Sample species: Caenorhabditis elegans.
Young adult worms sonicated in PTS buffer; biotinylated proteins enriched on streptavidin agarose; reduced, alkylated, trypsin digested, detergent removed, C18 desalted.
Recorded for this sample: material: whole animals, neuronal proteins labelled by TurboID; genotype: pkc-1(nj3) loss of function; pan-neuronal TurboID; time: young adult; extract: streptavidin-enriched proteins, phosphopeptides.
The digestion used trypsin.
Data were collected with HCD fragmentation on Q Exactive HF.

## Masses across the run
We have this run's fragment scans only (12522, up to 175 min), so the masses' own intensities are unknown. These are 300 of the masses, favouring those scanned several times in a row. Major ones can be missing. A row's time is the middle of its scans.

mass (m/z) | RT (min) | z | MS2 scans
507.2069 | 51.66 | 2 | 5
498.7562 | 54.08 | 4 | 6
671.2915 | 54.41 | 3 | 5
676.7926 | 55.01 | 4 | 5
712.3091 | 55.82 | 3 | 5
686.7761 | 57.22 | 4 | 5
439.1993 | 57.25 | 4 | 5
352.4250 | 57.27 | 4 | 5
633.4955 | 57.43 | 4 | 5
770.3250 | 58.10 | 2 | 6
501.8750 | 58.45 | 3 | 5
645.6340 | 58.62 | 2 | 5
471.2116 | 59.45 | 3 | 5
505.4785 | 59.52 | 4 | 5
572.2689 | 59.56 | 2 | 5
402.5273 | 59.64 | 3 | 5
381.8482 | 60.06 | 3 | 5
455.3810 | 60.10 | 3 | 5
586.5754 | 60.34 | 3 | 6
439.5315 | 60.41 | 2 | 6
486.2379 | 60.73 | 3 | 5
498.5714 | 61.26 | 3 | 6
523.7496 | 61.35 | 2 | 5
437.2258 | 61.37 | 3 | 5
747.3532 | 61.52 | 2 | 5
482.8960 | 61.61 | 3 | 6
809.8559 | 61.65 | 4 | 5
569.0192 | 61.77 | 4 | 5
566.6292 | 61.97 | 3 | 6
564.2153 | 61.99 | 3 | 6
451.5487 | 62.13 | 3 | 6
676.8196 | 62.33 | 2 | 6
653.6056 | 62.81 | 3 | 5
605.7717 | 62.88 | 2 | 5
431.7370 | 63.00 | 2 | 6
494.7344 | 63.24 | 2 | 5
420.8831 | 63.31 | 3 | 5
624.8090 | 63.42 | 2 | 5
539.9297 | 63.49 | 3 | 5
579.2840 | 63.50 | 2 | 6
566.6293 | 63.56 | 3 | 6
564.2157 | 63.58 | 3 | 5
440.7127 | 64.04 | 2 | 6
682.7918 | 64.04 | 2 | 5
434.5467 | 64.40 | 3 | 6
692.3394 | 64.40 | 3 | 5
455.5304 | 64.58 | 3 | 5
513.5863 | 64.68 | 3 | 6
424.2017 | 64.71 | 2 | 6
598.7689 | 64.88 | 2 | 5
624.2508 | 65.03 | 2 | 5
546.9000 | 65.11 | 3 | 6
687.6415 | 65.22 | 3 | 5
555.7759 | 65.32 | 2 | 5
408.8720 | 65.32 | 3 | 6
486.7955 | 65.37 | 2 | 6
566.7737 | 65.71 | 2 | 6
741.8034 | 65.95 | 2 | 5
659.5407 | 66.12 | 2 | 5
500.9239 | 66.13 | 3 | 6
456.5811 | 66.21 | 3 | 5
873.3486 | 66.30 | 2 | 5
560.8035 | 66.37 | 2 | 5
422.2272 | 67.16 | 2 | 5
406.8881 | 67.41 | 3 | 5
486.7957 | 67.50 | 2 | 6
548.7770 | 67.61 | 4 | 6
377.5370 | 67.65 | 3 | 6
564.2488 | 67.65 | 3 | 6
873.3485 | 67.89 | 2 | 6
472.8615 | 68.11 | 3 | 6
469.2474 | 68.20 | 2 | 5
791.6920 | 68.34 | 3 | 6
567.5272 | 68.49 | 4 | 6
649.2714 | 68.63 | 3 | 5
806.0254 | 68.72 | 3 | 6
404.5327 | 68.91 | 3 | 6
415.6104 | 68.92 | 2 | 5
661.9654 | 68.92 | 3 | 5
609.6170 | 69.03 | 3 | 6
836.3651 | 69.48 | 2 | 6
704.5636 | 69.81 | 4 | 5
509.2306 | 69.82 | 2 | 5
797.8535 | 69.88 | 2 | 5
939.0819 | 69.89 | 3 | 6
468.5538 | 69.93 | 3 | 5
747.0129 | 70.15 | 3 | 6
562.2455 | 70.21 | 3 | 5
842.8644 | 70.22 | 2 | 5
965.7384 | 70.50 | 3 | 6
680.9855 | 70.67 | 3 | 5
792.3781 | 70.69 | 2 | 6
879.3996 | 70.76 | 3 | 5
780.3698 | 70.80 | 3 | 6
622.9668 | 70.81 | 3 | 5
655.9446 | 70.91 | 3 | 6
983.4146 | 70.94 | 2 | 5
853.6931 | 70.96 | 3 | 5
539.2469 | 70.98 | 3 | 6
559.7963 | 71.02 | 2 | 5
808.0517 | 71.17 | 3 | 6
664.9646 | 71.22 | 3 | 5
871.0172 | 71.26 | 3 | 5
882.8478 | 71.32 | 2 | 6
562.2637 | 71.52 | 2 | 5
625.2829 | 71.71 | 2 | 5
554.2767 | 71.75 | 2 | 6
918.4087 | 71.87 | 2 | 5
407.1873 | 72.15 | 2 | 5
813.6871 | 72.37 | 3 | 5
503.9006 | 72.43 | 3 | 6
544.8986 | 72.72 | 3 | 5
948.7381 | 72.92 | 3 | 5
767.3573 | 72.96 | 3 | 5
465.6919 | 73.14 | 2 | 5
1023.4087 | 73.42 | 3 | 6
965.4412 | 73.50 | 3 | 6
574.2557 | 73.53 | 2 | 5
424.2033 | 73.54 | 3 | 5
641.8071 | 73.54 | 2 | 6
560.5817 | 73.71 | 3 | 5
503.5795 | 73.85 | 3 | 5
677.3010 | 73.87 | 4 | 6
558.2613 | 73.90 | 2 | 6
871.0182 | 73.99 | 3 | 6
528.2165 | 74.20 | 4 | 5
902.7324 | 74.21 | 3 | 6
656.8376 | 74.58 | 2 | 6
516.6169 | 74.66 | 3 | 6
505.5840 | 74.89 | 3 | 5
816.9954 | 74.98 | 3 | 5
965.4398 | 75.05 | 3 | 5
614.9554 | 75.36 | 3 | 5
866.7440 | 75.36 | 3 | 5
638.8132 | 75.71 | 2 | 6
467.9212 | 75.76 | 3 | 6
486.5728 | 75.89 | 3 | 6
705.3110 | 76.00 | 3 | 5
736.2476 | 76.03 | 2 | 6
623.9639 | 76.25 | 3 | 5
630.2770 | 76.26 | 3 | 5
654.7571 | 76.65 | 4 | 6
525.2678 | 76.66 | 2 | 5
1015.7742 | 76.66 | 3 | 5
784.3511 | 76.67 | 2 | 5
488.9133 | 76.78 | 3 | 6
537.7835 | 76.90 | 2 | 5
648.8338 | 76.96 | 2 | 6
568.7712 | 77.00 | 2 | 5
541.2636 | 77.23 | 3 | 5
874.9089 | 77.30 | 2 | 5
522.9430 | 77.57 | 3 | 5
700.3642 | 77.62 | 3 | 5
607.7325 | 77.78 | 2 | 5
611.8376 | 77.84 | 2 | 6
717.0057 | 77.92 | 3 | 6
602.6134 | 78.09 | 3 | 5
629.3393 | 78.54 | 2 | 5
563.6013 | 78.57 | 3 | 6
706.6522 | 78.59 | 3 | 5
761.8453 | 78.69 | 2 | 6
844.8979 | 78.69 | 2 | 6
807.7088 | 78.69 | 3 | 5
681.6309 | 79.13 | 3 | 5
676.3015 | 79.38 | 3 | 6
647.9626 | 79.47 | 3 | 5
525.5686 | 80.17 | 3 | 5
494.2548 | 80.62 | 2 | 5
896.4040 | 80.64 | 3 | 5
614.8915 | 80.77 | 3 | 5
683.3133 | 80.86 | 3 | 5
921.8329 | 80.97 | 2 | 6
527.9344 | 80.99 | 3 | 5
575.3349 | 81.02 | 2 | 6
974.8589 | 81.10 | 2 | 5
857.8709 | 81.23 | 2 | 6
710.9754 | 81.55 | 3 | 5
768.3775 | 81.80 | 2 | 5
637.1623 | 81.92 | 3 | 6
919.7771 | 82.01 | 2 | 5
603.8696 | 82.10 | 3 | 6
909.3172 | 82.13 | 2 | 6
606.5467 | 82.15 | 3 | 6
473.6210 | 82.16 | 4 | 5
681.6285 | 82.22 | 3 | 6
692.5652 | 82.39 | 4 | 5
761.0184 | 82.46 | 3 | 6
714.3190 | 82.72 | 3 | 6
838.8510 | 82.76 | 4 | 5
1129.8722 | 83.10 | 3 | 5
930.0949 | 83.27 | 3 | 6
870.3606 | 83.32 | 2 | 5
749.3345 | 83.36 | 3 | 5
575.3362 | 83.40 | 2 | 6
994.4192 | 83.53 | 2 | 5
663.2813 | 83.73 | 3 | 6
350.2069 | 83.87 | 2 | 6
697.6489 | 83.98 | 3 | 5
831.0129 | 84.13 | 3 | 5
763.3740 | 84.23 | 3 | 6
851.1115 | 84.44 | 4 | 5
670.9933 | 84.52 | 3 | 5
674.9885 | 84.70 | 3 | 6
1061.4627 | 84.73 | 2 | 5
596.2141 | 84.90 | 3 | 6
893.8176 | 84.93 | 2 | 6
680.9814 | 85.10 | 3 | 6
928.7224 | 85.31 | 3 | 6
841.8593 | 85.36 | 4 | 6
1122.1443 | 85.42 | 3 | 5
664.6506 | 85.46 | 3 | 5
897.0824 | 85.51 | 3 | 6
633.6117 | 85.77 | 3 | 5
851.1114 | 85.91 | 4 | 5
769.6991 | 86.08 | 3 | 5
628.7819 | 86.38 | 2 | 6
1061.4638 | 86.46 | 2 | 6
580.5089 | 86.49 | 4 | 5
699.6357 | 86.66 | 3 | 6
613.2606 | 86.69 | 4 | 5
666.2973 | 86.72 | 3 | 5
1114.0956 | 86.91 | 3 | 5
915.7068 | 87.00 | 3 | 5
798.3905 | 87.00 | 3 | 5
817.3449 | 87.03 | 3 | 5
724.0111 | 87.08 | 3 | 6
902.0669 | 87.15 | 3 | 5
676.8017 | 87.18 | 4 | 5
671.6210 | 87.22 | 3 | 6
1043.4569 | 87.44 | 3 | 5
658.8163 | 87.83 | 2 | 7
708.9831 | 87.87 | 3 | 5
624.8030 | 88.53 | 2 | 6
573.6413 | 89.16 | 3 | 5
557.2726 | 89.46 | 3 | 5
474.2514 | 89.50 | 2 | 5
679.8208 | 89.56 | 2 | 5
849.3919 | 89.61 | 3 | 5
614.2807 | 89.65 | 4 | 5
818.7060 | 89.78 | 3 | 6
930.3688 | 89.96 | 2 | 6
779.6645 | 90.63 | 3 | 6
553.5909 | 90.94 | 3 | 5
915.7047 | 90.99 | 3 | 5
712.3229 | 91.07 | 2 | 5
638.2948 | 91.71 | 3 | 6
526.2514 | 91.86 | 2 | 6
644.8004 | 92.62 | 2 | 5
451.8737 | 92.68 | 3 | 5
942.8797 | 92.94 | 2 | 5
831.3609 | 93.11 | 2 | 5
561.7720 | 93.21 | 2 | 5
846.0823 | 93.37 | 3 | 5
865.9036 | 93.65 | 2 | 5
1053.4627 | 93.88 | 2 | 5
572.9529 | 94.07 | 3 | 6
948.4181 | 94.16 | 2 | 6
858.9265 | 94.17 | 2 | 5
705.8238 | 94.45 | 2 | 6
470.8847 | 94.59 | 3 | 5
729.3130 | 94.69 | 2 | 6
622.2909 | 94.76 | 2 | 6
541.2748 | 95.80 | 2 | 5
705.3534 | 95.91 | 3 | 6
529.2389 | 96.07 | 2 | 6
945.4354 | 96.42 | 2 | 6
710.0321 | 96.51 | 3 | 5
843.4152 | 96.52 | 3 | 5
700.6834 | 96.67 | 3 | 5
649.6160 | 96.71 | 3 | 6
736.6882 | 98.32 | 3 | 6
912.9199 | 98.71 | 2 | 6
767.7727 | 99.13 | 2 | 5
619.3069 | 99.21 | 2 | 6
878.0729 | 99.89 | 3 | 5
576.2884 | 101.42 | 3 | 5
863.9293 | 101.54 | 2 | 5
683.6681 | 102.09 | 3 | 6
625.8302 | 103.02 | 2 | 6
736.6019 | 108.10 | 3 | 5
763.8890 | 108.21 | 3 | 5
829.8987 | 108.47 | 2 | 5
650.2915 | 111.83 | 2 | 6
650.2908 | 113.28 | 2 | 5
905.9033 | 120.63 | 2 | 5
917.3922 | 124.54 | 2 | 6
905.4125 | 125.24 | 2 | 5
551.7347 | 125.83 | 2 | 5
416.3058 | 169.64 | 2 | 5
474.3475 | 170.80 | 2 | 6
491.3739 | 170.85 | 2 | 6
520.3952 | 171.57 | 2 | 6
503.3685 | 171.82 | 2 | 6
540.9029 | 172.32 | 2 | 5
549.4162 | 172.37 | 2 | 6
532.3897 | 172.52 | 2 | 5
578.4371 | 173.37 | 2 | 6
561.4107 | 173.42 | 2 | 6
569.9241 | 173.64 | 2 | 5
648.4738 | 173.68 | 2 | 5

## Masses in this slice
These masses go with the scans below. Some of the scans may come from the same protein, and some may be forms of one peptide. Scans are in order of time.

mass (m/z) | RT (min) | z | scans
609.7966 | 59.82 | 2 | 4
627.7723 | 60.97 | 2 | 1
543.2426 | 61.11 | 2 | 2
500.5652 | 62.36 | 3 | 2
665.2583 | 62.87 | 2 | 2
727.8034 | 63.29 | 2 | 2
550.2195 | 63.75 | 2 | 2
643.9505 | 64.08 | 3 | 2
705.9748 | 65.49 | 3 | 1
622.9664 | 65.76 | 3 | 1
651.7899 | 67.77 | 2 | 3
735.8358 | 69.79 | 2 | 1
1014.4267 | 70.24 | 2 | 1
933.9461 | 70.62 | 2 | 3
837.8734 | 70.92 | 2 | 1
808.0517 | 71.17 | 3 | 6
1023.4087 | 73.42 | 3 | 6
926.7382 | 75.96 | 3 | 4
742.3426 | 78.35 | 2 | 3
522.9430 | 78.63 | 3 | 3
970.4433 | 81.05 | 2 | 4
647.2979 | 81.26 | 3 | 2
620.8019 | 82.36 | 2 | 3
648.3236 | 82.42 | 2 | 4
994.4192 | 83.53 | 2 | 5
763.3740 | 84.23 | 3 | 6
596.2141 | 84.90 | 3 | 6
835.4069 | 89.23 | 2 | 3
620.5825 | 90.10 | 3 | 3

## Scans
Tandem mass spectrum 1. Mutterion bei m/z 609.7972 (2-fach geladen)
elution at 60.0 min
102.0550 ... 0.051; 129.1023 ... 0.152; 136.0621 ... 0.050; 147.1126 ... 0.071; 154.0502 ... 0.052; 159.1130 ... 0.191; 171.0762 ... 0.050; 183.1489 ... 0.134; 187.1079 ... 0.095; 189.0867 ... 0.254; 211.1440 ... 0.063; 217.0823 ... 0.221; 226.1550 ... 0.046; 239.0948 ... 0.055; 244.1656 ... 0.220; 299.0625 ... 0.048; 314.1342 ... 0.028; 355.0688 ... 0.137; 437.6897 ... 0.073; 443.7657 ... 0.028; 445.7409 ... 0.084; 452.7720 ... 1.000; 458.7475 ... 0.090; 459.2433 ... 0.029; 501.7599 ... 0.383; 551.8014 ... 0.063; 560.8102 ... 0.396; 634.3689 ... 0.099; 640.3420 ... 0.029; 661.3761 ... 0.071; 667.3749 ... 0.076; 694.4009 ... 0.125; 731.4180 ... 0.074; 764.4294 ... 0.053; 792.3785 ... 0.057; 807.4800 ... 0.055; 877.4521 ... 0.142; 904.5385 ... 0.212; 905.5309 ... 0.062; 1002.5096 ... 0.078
Shortlist:
  SEPIGRPAS[+79.9663]PK | 0.99
Assigned peaks: 102.0550 immonium E, 129.1023 y1-H2O, 147.1126 y1, 183.1489 internal PI-CO, 189.0867 a2, 211.1440 internal PI, 217.0823 b2, 226.1550 y2-H2O, 244.1656 y2, 314.1342 b3, 452.7720 y9-H3PO4++, 501.7599 y9++, 560.8102 prec-H3PO4++, 640.3420 b6, 694.4009 y7-H3PO4, 792.3785 y7, 807.4800 y8-H3PO4, 877.4521 b9-H3PO4, 904.5385 y9-H3PO4, 1002.5096 y9

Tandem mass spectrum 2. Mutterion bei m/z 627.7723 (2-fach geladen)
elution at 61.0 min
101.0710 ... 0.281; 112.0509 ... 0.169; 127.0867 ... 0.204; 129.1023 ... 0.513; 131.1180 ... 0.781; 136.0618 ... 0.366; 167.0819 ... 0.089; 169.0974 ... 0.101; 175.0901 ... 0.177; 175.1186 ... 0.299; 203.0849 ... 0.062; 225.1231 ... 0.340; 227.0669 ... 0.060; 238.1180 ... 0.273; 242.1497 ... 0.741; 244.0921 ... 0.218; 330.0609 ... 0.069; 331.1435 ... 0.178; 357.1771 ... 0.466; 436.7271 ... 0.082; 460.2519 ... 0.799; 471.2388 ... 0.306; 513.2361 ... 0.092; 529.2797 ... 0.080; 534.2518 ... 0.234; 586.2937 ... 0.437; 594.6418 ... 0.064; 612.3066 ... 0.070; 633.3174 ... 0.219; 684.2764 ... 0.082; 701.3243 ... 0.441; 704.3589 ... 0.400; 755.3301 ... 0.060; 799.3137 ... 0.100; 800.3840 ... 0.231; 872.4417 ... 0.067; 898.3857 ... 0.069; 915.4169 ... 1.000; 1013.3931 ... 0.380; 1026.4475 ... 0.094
Shortlist:
  IQDVDGS[+79.9663]PSTR | 0.99
Assigned peaks: 101.0710 immonium Q, 175.1186 y1, 225.1231 b2-NH3, 242.1497 b2, 244.0921 internal QD, 357.1771 b3, 460.2519 y4, 586.2937 y6-H3PO4, 684.2764 y6, 701.3243 y7-H3PO4, 800.3840 y8-H3PO4, 915.4169 y9-H3PO4, 1013.3931 y9

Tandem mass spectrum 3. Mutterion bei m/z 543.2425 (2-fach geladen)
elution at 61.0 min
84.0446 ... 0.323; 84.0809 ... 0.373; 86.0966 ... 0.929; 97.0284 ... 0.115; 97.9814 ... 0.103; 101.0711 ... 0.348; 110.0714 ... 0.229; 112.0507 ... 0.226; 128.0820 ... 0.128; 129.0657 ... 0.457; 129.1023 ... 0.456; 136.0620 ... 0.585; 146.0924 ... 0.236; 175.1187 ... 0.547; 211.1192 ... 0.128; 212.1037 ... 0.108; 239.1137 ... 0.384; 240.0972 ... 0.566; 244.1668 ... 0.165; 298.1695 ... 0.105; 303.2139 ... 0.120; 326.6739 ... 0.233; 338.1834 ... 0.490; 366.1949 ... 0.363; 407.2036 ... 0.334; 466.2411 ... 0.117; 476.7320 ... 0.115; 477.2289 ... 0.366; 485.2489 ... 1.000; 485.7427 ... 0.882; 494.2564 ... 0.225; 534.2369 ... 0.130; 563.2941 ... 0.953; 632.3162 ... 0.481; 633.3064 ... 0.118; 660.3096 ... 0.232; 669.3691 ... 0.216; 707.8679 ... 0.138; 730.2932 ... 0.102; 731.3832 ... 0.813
Shortlist:
  QQVS[+79.9663]PQYR | 0.99
Assigned peaks: 84.0446 immonium Q-NH3, 101.0711 a1, 175.1187 y1, 239.1137 b2-H2O, 240.0972 b2-NH3, 338.1834 y2, 366.1949 y6-H3PO4++, 466.2411 y3, 494.2564 prec-H3PO4++, 534.2369 prec-H2O++, 563.2941 y4, 632.3162 y5-H3PO4, 730.2932 y5, 731.3832 y6-H3PO4

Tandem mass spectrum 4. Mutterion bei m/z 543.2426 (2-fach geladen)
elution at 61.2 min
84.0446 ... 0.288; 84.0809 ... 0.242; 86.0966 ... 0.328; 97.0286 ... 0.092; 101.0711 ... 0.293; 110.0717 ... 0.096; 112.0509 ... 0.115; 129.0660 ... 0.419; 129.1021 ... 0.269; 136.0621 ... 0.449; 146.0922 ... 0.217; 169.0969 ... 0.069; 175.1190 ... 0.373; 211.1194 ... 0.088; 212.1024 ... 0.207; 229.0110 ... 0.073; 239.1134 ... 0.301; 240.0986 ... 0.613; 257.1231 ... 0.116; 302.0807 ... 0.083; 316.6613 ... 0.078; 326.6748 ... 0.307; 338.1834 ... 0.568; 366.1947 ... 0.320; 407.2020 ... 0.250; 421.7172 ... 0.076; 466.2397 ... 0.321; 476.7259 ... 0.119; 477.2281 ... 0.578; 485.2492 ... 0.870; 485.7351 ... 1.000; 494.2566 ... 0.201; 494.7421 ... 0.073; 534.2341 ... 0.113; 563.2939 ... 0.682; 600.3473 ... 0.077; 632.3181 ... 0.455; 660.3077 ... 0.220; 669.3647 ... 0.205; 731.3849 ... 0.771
Same precursor as scan 3 and at about the same time. The peaks in common include scan 3's y1, y2, y3 and y4.
Shortlist:
  QQVS[+79.9663]PQYR | 0.98
Assigned peaks: 84.0446 immonium Q-NH3, 101.0711 a1, 175.1190 y1, 239.1134 b2-H2O, 240.0986 b2-NH3, 257.1231 b2, 316.6613 y5-H3PO4++, 338.1834 y2, 366.1947 y6-H3PO4++, 466.2397 y3, 494.2566 prec-H3PO4++, 534.2341 prec-H2O++, 563.2939 y4, 632.3181 y5-H3PO4, 731.3849 y6-H3PO4

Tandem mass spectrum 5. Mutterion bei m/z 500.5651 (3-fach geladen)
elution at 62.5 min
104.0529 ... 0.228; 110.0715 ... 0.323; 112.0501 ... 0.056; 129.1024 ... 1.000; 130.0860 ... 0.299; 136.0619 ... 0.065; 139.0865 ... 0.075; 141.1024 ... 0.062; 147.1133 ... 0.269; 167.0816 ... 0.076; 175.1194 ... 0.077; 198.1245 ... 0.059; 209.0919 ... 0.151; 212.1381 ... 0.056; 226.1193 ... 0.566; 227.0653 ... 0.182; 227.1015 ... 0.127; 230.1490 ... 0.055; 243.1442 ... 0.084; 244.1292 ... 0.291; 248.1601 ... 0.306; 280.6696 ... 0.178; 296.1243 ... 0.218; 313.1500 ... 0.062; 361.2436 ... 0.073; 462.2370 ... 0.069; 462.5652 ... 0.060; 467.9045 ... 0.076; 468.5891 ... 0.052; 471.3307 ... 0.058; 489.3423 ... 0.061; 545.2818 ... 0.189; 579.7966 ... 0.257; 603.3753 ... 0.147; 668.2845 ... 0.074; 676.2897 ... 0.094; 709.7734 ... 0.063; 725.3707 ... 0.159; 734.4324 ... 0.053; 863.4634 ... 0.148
Shortlist:
  DKS[+79.9663]PEEMNKITK | 0.99
Assigned peaks: 104.0529 immonium M, 129.1024 y1-H2O, 130.0860 y1-NH3, 147.1133 y1, 226.1193 b2-H2O, 227.1015 b2-NH3, 230.1490 y2-H2O, 243.1442 internal NK, 244.1292 b2, 248.1601 y2, 313.1500 b3-H3PO4, 361.2436 y3, 467.9045 prec-H3PO4+++, 471.3307 y4-H2O, 489.3423 y4, 545.2818 y9++, 579.7966 y10-H3PO4++, 603.3753 y5, 668.2845 b6-H3PO4, 734.4324 y6, 863.4634 y7

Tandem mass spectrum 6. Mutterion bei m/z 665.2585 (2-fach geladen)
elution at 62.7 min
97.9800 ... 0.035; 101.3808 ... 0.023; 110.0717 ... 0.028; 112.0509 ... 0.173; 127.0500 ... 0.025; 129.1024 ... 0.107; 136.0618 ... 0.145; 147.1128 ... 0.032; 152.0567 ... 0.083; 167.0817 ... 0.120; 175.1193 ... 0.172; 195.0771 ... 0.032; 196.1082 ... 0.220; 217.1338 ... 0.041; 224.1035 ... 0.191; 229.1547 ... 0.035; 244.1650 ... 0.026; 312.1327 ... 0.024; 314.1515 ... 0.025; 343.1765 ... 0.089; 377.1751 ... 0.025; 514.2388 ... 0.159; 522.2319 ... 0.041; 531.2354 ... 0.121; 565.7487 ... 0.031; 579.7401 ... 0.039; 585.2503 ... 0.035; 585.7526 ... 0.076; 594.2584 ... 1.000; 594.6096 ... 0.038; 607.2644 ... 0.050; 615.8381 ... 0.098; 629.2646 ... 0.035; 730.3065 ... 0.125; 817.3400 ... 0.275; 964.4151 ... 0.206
Shortlist:
  TS[+79.9663]PFSTDHSDR | 0.95
Assigned peaks: 110.0717 immonium H, 175.1193 y1, 377.1751 y3, 514.2388 y4, 522.2319 y9-H2O++, 531.2354 y9++, 565.7487 y10-H3PO4++, 629.2646 y5, 730.3065 y6, 817.3400 y7, 964.4151 y8

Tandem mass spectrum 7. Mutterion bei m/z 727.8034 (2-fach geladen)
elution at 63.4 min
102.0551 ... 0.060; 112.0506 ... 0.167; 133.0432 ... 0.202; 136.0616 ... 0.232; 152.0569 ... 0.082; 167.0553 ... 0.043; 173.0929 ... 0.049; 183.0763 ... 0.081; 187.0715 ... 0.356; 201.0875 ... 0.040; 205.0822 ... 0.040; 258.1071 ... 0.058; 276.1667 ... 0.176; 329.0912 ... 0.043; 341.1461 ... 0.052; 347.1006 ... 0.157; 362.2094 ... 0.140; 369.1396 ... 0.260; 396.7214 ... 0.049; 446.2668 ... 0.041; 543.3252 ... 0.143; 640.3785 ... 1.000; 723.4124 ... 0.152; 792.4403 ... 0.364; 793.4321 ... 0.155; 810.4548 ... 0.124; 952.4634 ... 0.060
Shortlist:
  EAGEC[+57.0215]ST[+79.9663]PPAVTR | 0.95
Assigned peaks: 102.0551 a1, 133.0432 immonium C(cam), 173.0929 a2, 183.0763 b2-H2O, 187.0715 internal GE, 201.0875 b2, 258.1071 b3, 276.1667 y2, 329.0912 internal GEC[+57.0215]-H2O, 347.1006 internal GEC[+57.0215], 362.2094 y7-H3PO4++, 369.1396 b4-H2O, 543.3252 y5, 640.3785 y6, 723.4124 y7-H3PO4, 810.4548 y8-H3PO4

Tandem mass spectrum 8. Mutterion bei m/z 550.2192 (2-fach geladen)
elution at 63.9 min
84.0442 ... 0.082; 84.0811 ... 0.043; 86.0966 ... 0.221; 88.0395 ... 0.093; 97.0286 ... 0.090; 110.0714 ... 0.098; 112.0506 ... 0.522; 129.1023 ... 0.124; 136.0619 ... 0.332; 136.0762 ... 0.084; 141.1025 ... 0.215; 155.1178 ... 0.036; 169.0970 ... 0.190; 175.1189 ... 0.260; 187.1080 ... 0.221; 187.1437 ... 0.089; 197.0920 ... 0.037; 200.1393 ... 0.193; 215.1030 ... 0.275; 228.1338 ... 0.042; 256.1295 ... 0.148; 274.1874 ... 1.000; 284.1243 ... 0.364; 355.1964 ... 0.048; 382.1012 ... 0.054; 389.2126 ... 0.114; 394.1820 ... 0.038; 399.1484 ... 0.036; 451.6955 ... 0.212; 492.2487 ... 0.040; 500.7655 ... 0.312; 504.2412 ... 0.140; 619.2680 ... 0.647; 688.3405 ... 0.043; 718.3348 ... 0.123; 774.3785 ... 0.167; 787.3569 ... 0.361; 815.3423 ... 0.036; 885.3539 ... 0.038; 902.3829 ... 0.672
Shortlist:
  VDS[+79.9663]VDDDVR | 0.99
Assigned peaks: 88.0395 immonium D, 175.1189 y1, 187.1080 a2, 197.0920 b2-H2O, 215.1030 b2, 274.1874 y2, 284.1243 b3-H3PO4, 382.1012 b3, 389.2126 y3, 394.1820 y7-H3PO4++, 451.6955 y8-H3PO4++, 504.2412 y4, 619.2680 y5, 718.3348 y6, 787.3569 y7-H3PO4, 902.3829 y8-H3PO4

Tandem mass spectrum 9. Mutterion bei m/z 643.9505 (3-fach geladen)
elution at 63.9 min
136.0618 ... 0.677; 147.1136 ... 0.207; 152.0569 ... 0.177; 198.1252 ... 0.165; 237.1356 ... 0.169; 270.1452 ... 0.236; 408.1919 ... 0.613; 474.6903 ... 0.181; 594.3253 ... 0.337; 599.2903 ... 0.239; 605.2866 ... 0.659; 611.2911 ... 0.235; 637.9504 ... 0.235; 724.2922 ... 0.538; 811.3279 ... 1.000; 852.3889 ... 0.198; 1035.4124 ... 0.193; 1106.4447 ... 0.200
Shortlist:
  KS[+79.9663]SLSQIASHSGGSDTC[+57.0215]K | 0.50
  KSSLS[+79.9663]QIASHSGGSDTC[+57.0215]K | 0.25
  KSS[+79.9663]LSQIASHSGGSDTC[+57.0215]K | 0.20
The peaks do not settle the modification site.
Assigned peaks for the leading candidate: 147.1136 y1, 198.1252 b2-H3PO4, 408.1919 y3, 474.6903 y9++, 611.2911 prec-H3PO4+++, 637.9504 prec-H2O+++, 724.2922 y7, 811.3279 y8, 852.3889 y17-H3PO4++, 1035.4124 y10, 1106.4447 y11

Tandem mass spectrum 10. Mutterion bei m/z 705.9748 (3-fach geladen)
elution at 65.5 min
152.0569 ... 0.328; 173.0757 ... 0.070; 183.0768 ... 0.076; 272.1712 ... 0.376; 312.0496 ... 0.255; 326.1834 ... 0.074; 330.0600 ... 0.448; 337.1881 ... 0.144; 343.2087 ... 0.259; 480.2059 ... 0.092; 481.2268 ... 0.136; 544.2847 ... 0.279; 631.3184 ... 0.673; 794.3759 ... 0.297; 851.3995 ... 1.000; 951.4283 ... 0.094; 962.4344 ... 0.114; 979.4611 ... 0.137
Shortlist:
  QAS[+79.9663]LDKDGGNAQGYSSNPRA | 0.90
Assigned peaks: 183.0768 b2-NH3, 326.1834 y3-NH3, 343.2087 y3, 481.2268 y9-H2O++, 544.2847 y5, 631.3184 y6, 794.3759 y7, 851.3995 y8, 962.4344 y9-NH3, 979.4611 y9

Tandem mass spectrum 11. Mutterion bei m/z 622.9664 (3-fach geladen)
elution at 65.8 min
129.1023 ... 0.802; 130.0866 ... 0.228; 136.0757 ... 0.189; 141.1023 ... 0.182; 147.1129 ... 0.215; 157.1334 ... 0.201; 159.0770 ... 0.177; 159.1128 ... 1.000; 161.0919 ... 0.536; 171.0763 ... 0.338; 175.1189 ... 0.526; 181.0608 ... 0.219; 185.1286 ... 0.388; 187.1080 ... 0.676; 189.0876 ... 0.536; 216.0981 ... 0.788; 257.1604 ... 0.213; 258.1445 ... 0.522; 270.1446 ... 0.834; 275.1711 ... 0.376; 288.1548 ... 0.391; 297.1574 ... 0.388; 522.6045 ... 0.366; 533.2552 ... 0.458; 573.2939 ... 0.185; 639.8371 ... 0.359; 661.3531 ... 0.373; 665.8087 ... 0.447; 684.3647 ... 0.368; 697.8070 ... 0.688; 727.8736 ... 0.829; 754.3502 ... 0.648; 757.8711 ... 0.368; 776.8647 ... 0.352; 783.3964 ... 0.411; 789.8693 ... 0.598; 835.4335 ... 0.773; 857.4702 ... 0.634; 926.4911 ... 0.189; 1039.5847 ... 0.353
Shortlist:
  VSQSAEQLS[+79.9663]PVKEEQK | 0.99
Assigned peaks: 129.1023 y1-H2O, 130.0866 y1-NH3, 147.1129 y1, 159.0770 internal SA, 159.1128 a2, 187.1080 b2, 216.0981 internal SQ, 257.1604 y2-H2O, 258.1445 y2-NH3, 275.1711 y2, 297.1574 b3-H2O, 533.2552 y4, 661.3531 y5, 684.3647 y12-H3PO4++, 727.8736 y13-H3PO4++, 776.8647 y13++, 857.4702 y7, 926.4911 y8-H3PO4, 1039.5847 y9-H3PO4

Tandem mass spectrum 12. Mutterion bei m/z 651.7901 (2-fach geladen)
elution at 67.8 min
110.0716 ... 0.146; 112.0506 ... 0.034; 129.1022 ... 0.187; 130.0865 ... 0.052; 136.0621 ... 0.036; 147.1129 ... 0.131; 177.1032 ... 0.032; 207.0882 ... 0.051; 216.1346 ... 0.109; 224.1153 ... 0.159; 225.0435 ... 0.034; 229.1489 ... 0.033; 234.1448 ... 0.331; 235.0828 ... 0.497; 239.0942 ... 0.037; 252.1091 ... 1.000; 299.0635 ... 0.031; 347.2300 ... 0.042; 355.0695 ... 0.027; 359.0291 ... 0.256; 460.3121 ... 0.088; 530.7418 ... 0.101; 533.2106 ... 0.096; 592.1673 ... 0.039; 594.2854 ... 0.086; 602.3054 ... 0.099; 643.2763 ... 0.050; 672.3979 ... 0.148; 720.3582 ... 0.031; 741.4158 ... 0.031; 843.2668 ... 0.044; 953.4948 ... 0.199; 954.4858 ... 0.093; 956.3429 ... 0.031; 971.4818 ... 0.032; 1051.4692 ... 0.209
Shortlist:
  NHPDS[+79.9663]PDLISK | 0.99
Assigned peaks: 110.0716 immonium H, 129.1022 y1-H2O, 130.0865 y1-NH3, 147.1129 y1, 216.1346 y2-H2O, 224.1153 a2, 234.1448 y2, 235.0828 b2-NH3, 252.1091 b2, 347.2300 y3, 460.3121 y4, 533.2106 b5-H3PO4, 592.1673 internal PDS[+79.9663]PD, 643.2763 prec-NH3++, 672.3979 y6, 741.4158 y7-H3PO4, 843.2668 b7, 953.4948 y9-H3PO4, 956.3429 b8, 1051.4692 y9

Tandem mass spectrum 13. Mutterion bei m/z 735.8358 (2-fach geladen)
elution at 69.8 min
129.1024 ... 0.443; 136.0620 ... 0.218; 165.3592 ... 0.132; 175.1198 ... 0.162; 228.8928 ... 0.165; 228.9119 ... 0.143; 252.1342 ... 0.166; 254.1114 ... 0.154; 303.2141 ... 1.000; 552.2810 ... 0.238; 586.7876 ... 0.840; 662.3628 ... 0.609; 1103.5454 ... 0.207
Shortlist:
  LSS[+79.9663]PSEQPFDKR | 0.85
Assigned peaks: 175.1198 y1, 303.2141 y2, 552.2810 y9++, 586.7876 y10-H3PO4++, 662.3628 y5, 1103.5454 y9

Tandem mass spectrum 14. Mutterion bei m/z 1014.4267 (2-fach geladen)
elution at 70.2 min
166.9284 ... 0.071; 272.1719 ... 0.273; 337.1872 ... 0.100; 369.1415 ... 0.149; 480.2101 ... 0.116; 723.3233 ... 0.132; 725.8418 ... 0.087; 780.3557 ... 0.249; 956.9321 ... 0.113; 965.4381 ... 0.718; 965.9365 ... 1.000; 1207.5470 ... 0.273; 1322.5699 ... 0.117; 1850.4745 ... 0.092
Shortlist:
  [-17.0265]-QAS[+79.9663]LDKDGGNAQGYSSNPR | 0.90
Assigned peaks: 272.1719 y2, 480.2101 b5-H3PO4, 723.3233 b7-H3PO4, 725.8418 y14++, 780.3557 y7, 965.4381 prec-H3PO4++, 965.9365 prec-H3PO4++ isotope, 1207.5470 y12, 1322.5699 y13

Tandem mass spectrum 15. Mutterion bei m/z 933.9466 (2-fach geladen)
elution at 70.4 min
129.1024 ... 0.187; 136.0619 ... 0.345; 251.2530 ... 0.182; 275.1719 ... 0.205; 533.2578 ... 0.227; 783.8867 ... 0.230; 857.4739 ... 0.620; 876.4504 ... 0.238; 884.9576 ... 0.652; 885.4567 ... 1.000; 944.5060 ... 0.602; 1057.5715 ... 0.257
Shortlist:
  VSQS[+79.9663]AEQLSPVKEEQK | 0.45
  VS[+79.9663]QSAEQLSPVKEEQK | 0.40
The peaks do not settle the modification site.
Assigned peaks for the leading candidate: 129.1024 y1-H2O, 275.1719 y2, 533.2578 y4, 857.4739 y7, 884.9576 prec-H3PO4++, 885.4567 prec-H3PO4++ isotope, 944.5060 y8

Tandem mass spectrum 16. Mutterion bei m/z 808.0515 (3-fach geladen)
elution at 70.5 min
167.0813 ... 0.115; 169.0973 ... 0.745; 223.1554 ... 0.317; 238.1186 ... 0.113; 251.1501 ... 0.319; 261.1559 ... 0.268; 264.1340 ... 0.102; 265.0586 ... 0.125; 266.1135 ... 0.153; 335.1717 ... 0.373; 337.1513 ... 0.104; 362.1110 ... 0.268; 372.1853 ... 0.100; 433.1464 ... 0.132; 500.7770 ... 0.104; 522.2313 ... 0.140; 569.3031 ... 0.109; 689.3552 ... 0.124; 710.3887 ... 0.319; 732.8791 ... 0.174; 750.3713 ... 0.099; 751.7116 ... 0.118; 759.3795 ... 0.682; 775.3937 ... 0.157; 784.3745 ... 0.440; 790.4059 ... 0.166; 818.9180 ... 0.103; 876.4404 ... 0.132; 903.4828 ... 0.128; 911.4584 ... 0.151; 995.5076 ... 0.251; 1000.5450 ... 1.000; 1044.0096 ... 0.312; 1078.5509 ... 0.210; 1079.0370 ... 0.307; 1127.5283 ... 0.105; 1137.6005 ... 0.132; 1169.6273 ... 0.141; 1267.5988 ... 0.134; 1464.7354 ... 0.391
Shortlist:
  APPS[+79.9663]PAANATPTEHPLTTAQQNK | 0.99
Assigned peaks: 169.0973 b2, 261.1559 y2, 265.0586 internal PS[+79.9663], 335.1717 b4-H3PO4, 362.1110 internal PPS[+79.9663], 372.1853 y3-NH3, 433.1464 b4, 500.7770 y9++, 569.3031 y10++, 689.3552 y6, 732.8791 y13++, 759.3795 b9-H3PO4, 775.3937 prec-H3PO4+++, 784.3745 y22+++, 790.4059 y7, 818.9180 y15++, 903.4828 y8, 911.4584 y17++, 995.5076 y19++, 1000.5450 y9, 1078.5509 y21-H3PO4++, 1127.5283 y21++, 1137.6005 y10, 1464.7354 y13

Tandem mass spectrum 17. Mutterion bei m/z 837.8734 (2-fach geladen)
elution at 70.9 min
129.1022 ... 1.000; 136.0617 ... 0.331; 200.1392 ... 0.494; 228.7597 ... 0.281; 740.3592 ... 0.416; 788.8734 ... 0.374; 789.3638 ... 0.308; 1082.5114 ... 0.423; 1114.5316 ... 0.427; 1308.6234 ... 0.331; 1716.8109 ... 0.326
Shortlist:
  AKS[+79.9663]PEPTSSYSLDGR | 0.60
Assigned peaks: 200.1392 b2, 788.8734 prec-H3PO4++, 1082.5114 y10, 1308.6234 y12

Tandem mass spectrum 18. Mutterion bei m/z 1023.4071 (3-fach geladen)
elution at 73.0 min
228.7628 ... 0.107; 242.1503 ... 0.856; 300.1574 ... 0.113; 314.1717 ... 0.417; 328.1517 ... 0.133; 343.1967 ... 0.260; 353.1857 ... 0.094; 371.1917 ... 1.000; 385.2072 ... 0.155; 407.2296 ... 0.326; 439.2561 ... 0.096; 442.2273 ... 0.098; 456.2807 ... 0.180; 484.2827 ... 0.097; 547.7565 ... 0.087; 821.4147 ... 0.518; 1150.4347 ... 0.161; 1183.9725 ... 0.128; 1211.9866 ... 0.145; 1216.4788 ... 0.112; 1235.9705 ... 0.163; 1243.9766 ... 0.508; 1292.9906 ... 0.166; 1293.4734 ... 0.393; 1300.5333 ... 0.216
Shortlist:
  AVAELGGGNSNDDDSM[+15.9949]S[+79.9663]GSNSADEREPYK | 0.20
  AVAELGGGNSNDDDSM[+15.9949]SGS[+79.9663]NSADEREPYK | 0.20
  AVAELGGGNSNDDDS[+79.9663]M[+15.9949]SGSNSADEREPYK | 0.20
  AVAELGGGNSNDDDSM[+15.9949]SGSNS[+79.9663]ADEREPYK | 0.15
The peaks do not settle the modification site.
Assigned peaks for the leading candidate: 242.1503 b3, 300.1574 internal VAE, 314.1717 internal AEL, 343.1967 a4, 353.1857 b4-H2O, 371.1917 b4, 407.2296 y3, 456.2807 a5, 484.2827 b5, 547.7565 y9++, 821.4147 y6, 1150.4347 y20++, 1235.9705 y22++, 1243.9766 y24-H3PO4++, 1292.9906 y24++, 1300.5333 y25-H3PO4++

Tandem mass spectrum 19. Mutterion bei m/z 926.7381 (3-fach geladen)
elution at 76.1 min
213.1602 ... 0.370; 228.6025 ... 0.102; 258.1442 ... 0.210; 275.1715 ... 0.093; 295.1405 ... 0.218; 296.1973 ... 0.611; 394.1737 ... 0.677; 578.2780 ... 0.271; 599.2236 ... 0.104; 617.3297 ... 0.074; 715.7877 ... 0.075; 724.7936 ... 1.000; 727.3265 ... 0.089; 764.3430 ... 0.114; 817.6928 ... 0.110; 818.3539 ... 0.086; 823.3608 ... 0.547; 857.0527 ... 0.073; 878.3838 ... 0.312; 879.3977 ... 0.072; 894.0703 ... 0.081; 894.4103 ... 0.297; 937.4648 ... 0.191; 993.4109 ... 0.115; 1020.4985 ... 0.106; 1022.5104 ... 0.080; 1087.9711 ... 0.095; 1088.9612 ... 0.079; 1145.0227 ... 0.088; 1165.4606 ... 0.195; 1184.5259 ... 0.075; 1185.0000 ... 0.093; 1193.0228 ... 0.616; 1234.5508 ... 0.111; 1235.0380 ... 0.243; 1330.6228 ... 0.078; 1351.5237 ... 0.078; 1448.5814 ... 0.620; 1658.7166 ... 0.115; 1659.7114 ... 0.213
Shortlist:
  LVT[+79.9663]PNEEEKPLPGEGDDNGESSEQK | 0.99
Assigned peaks: 213.1602 b2, 258.1442 y2-NH3, 275.1715 y2, 296.1973 b3-H3PO4, 394.1737 b3, 578.2780 y5, 715.7877 y14-H2O++, 724.7936 y14++, 727.3265 internal PNEEEK, 764.3430 y7, 878.3838 y8, 993.4109 y9, 1022.5104 b9-H3PO4, 1165.4606 y11, 1193.0228 y22++, 1330.6228 b11, 1351.5237 y13, 1448.5814 y14, 1658.7166 y16, 1659.7114 y16 isotope

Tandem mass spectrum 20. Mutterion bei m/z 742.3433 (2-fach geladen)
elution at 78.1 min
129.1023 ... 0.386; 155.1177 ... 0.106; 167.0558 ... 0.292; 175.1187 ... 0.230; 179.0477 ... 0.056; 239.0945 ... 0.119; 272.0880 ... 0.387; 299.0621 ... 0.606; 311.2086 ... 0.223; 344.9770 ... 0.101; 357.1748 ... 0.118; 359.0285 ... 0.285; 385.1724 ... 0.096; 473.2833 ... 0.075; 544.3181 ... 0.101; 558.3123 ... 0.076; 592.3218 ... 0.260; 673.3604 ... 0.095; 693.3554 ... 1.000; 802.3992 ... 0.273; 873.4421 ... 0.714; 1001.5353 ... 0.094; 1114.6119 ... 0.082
Shortlist:
  SDS[+79.9663]LKAEEANALR | 0.95
Assigned peaks: 175.1187 y1, 272.0880 b3-H3PO4, 357.1748 b7-H3PO4++, 385.1724 b4-H3PO4, 473.2833 y4, 544.3181 y5, 592.3218 y11-H3PO4++, 673.3604 y6, 693.3554 prec-H3PO4++, 802.3992 y7, 873.4421 y8, 1001.5353 y9, 1114.6119 y10

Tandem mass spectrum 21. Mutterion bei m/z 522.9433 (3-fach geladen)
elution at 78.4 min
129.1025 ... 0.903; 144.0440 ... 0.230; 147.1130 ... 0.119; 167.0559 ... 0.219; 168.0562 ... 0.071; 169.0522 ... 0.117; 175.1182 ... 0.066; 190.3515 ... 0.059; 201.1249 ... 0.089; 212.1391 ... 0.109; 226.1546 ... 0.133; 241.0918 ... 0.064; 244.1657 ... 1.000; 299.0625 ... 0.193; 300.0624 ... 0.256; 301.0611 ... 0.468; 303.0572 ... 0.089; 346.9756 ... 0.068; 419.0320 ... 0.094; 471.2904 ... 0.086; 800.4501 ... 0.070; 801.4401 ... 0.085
Shortlist: unidentified

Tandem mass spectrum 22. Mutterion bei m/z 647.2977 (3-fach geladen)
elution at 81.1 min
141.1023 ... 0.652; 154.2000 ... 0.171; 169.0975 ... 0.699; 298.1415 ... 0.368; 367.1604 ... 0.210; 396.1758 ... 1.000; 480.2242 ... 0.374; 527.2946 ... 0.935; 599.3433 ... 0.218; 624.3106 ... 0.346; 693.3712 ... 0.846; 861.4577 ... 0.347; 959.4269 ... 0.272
Shortlist:
  EDAPEASIPAPAPS[+79.9663]PPASR | 0.60
Assigned peaks: 141.1023 internal AP-CO, 169.0975 internal AP, 298.1415 internal APE, 396.1758 y7++, 480.2242 y9++, 527.2946 y5, 693.3712 y7-H3PO4, 861.4577 y9-H3PO4, 959.4269 y9

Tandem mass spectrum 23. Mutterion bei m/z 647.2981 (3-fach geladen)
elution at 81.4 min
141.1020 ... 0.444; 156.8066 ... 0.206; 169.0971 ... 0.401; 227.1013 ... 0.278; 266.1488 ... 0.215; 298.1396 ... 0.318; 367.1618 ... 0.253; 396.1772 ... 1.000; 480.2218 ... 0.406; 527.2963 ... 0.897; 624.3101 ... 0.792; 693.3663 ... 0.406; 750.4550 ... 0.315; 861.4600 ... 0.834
Shortlist:
  EDAPEASIPAPAPS[+79.9663]PPASR | 0.60
Assigned peaks: 141.1020 internal AP-CO, 169.0971 internal AP, 227.1013 internal PE, 266.1488 internal PAP, 298.1396 internal APE, 396.1772 y7++, 480.2218 y9++, 527.2963 y5, 693.3663 y7-H3PO4, 861.4600 y9-H3PO4

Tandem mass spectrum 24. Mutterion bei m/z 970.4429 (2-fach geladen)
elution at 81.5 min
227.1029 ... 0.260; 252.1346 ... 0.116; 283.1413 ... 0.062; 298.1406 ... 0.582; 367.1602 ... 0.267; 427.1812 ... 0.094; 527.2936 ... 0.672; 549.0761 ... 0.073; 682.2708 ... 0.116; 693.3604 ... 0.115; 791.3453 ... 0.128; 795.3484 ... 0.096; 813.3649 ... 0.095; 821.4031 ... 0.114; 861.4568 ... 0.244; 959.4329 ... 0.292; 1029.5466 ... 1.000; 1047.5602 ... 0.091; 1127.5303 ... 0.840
Shortlist:
  EDAPEASIPAPAPS[+79.9663]PPASR | 0.60
Assigned peaks: 227.1029 internal PE, 298.1406 internal APE, 527.2936 y5, 682.2708 b7-H2O, 693.3604 y7-H3PO4, 791.3453 y7, 795.3484 b8-H2O, 813.3649 b8, 861.4568 y9-H3PO4, 959.4329 y9, 1029.5466 y11-H3PO4, 1127.5303 y11

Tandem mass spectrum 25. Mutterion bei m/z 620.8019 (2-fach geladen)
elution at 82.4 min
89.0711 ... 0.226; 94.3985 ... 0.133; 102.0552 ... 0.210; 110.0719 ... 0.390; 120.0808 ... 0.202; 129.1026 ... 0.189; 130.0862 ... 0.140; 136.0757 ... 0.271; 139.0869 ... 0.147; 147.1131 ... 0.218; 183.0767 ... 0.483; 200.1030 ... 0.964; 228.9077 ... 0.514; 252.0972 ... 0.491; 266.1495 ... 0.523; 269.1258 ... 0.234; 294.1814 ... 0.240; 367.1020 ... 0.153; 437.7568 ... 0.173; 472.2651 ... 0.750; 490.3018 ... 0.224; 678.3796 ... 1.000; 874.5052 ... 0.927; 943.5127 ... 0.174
Shortlist:
  AQS[+79.9663]PVTSPVFK | 0.99
Assigned peaks: 120.0808 immonium F, 129.1026 y1-H2O, 130.0862 y1-NH3, 147.1131 y1, 183.0767 b2-NH3, 200.1030 b2, 269.1258 b3-H3PO4, 294.1814 y2, 367.1020 b3, 437.7568 y8++, 472.2651 y9-H3PO4++, 490.3018 y4, 678.3796 y6, 874.5052 y8

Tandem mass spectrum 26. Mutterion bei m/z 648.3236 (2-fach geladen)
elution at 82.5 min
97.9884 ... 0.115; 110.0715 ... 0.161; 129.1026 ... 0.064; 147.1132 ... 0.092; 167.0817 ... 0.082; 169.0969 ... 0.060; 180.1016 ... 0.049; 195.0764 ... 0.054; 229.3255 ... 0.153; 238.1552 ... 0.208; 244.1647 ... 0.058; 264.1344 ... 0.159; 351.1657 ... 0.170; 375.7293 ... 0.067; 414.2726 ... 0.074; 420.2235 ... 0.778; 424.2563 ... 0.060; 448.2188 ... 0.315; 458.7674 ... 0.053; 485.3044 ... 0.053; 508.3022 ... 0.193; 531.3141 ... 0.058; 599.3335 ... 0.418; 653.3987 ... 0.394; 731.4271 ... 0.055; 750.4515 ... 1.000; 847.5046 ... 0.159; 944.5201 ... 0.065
Shortlist:
  [-17.0265]-QAVS[+79.9663]PPPAAGPIK | 0.99
Assigned peaks: 129.1026 y1-H2O, 147.1132 y1, 169.0969 internal PA, 264.1344 b3-H2O, 351.1657 b4-H3PO4, 375.7293 y8++, 414.2726 y4, 424.2563 y9++, 448.2188 b5-H3PO4, 458.7674 y10-H3PO4++, 485.3044 y5, 508.3022 y11-H3PO4++, 599.3335 prec-H3PO4++, 653.3987 y7, 750.4515 y8, 847.5046 y9

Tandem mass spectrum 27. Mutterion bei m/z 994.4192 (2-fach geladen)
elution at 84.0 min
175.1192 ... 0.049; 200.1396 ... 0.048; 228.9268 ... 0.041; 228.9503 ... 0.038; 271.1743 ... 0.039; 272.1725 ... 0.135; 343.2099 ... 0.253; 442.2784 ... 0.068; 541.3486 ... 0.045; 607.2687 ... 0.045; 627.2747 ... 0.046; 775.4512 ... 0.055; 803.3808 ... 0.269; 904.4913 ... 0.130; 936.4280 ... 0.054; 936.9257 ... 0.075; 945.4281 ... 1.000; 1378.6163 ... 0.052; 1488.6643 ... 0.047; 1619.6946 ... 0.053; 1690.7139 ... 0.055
Shortlist:
  KAAGS[+79.9663]DDEDDESFVVAPR | 0.99
Assigned peaks: 175.1192 y1, 200.1396 b2, 271.1743 b3, 272.1725 y2, 343.2099 y3, 442.2784 y4, 541.3486 y5, 627.2747 b7-H3PO4, 775.4512 y7, 904.4913 y8, 945.4281 prec-H3PO4++, 1378.6163 y12, 1619.6946 y15-H3PO4, 1690.7139 y16-H3PO4

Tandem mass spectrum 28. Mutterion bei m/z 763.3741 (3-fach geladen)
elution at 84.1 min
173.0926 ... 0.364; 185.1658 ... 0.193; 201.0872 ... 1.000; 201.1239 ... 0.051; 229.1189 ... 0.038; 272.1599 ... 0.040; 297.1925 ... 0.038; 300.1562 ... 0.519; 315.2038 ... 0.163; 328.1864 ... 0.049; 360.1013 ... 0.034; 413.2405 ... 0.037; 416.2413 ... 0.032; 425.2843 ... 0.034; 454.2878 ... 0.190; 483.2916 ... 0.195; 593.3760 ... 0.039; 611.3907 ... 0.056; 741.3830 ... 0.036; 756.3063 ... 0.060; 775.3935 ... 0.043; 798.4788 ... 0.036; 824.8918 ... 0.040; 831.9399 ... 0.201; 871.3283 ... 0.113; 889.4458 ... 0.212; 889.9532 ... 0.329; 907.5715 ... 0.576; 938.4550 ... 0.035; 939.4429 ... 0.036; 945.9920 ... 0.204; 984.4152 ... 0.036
Shortlist:
  AEVIDLS[+79.9663]DDDEVPAKKPAPAK | 0.90
Assigned peaks: 173.0926 a2, 201.0872 b2, 201.1239 y2-NH3, 229.1189 internal EV, 272.1599 a3, 297.1925 y3-H2O, 300.1562 b3, 315.2038 y3, 328.1864 internal VID, 413.2405 b4, 454.2878 y9++, 483.2916 y5, 593.3760 internal PAKKPA, 611.3907 y6, 775.3935 y15-H3PO4++, 831.9399 y16-H3PO4++, 889.4458 y17-H3PO4++, 889.9532 y17-H3PO4++ isotope, 907.5715 y9, 938.4550 y17++, 945.9920 y18-H3PO4++

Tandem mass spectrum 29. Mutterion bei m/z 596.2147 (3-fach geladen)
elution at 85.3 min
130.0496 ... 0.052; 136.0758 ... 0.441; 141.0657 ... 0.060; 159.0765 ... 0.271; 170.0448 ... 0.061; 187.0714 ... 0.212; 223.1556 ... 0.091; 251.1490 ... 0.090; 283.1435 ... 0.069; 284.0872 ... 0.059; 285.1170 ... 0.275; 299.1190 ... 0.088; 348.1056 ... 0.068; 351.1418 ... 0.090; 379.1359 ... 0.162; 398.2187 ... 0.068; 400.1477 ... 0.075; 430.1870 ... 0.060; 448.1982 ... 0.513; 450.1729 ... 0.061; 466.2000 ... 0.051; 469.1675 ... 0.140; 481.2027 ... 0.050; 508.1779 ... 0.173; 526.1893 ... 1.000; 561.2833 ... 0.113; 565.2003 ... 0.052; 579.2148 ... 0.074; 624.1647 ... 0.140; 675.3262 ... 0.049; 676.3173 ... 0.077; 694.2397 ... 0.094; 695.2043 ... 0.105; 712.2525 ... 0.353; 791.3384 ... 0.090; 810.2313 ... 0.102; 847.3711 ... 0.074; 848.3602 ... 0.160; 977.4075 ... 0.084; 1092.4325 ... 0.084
Shortlist: unknown

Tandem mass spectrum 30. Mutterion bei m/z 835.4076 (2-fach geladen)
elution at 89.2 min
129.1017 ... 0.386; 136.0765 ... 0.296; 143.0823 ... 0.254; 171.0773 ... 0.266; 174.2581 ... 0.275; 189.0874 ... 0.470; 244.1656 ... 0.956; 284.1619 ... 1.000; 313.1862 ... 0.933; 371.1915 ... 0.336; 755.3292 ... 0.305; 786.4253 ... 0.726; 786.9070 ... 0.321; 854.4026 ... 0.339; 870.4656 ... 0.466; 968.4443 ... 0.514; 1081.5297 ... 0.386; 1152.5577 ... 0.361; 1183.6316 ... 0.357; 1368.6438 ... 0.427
Shortlist:
  STLSEALNVDTKS[+79.9663]PK | 0.98
Assigned peaks: 129.1017 y1-H2O, 171.0773 b2-H2O, 189.0874 b2, 244.1656 y2, 284.1619 b3-H2O, 313.1862 y3-H3PO4, 371.1915 b4-H2O, 755.3292 y6, 786.4253 prec-H3PO4++, 854.4026 y7, 870.4656 y8-H3PO4, 968.4443 y8, 1081.5297 y9, 1152.5577 y10, 1183.6316 y11-H3PO4, 1368.6438 y12

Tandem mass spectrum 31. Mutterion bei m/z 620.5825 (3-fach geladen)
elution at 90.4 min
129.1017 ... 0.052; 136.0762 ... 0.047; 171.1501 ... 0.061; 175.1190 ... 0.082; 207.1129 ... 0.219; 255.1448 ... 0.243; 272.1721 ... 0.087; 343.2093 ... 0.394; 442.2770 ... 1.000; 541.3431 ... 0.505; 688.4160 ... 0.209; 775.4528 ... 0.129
Relative to scan 27, the neutral mass is about 128.10 Da lighter. Recurring here: scan 27's y1, y2, y3, y4, y5 and y7.
Shortlist:
  AAGS[+79.9663]DDEDDESFVVAPR | 0.85
Assigned peaks: 175.1190 y1, 255.1448 y2-NH3, 272.1721 y2, 343.2093 y3, 442.2770 y4, 541.3431 y5, 688.4160 y6, 775.4528 y7

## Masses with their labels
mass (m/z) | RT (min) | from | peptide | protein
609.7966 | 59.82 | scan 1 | SEPIGRPAS[+79.9663]PK | let-363
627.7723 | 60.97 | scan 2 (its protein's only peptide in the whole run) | IQDVDGS[+79.9663]PSTR | cdk-14 (rests on one peptide)
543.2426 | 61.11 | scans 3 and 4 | QQVS[+79.9663]PQYR | let-363
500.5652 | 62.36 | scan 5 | DKS[+79.9663]PEEMNKITK | Flocculation protein FLO11-like (U4PAK4)
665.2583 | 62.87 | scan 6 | TS[+79.9663]PFSTDHSDR | Nuclear receptor domain-containing protein (Q22215)
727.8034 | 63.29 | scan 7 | EAGEC[+57.0215]ST[+79.9663]PPAVTR | set-26 (or a close relative)
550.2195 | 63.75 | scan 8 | VDS[+79.9663]VDDDVR | ANK_REP_REGION domain-containing protein (A0A8S4SL88)
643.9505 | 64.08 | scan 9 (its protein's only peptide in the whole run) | KS[+79.9663]SLSQIASHSGGSDTC[+57.0215]K (site uncertain) | nhr-119 (rests on one peptide)
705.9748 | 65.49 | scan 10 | QAS[+79.9663]LDKDGGNAQGYSSNPRA | del-6
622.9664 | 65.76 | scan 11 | VSQSAEQLS[+79.9663]PVKEEQK | ANK_REP_REGION domain-containing protein (A0A8S4SL88)
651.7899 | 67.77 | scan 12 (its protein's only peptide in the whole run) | NHPDS[+79.9663]PDLISK | talp-3 (rests on one peptide)
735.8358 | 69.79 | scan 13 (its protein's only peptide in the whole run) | LSS[+79.9663]PSEQPFDKR | dys-1 (rests on one peptide)
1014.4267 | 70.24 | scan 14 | [-17.0265]-QAS[+79.9663]LDKDGGNAQGYSSNPR | del-6
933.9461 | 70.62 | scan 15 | VSQS[+79.9663]AEQLSPVKEEQK (site uncertain) | ANK_REP_REGION domain-containing protein (A0A8S4SL88)
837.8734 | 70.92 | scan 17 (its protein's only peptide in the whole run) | AKS[+79.9663]PEPTSSYSLDGR (uncertain) | Uncharacterized protein (Q19022), if the peptide is right (rests on one peptide)
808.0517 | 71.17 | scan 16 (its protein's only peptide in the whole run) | APPS[+79.9663]PAANATPTEHPLTTAQQNK | acly-1 (rests on one peptide)
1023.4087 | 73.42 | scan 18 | AVAELGGGNSNDDDSM[+15.9949]S[+79.9663]GSNSADEREPYK (only a guess) | usp-4, if the peptide is right
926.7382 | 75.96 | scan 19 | LVT[+79.9663]PNEEEKPLPGEGDDNGESSEQK | BSD domain-containing protein (Q965R9)
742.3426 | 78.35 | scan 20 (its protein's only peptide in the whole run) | SDS[+79.9663]LKAEEANALR | PH domain-containing protein (Q20329) (rests on one peptide)
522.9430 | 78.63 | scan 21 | not assigned | -
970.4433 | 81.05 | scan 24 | EDAPEASIPAPAPS[+79.9663]PPASR (uncertain) | set-26, if the peptide is right
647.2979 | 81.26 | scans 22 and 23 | EDAPEASIPAPAPS[+79.9663]PPASR (uncertain) | set-26, if the peptide is right
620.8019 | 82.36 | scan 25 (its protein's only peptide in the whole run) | AQS[+79.9663]PVTSPVFK | ifc-2 (rests on one peptide)
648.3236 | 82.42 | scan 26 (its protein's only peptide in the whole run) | [-17.0265]-QAVS[+79.9663]PPPAAGPIK | CUE domain-containing protein (Q9N4I3) (rests on one peptide)
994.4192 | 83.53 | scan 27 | KAAGS[+79.9663]DDEDDESFVVAPR | top-2
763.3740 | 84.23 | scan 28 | AEVIDLS[+79.9663]DDDEVPAKKPAPAK | top-2
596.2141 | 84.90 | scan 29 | not assigned | -
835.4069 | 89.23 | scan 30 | STLSEALNVDTKS[+79.9663]PK | BSD domain-containing protein (Q965R9)
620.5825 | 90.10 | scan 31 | AAGS[+79.9663]DDEDDESFVVAPR | top-2

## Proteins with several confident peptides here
- Scans 1, 3 and 4: 2 peptides of Target of rapamycin homolog (let-363, Q95Q95). These scans cover residues 555-565 and 1885-1892 of its 2697 residues.
- Scans 8, 11 and 15: 2 peptides of ANK_REP_REGION domain-containing protein (CELE_T07C4.3, A0A8S4SL88). These scans cover residues 548-563 and 603-611 of its 651 residues.
- Scans 10 and 14: 2 peptides of Amiloride-sensitive sodium channel (del-6, Q8MPW0). These scans cover residues 558-577 of its 577 residues.
- Scans 19 and 30: 2 peptides of BSD domain-containing protein (CELE_Y97E10AR.6, Q965R9). These scans cover residues 105-129 and 276-290 of its 368 residues.
- Scans 27, 28 and 31: 3 peptides of DNA topoisomerase 2 top-2 (top-2, Q23670). These scans cover residues 1383-1403 and 1466-1483 of its 1520 residues.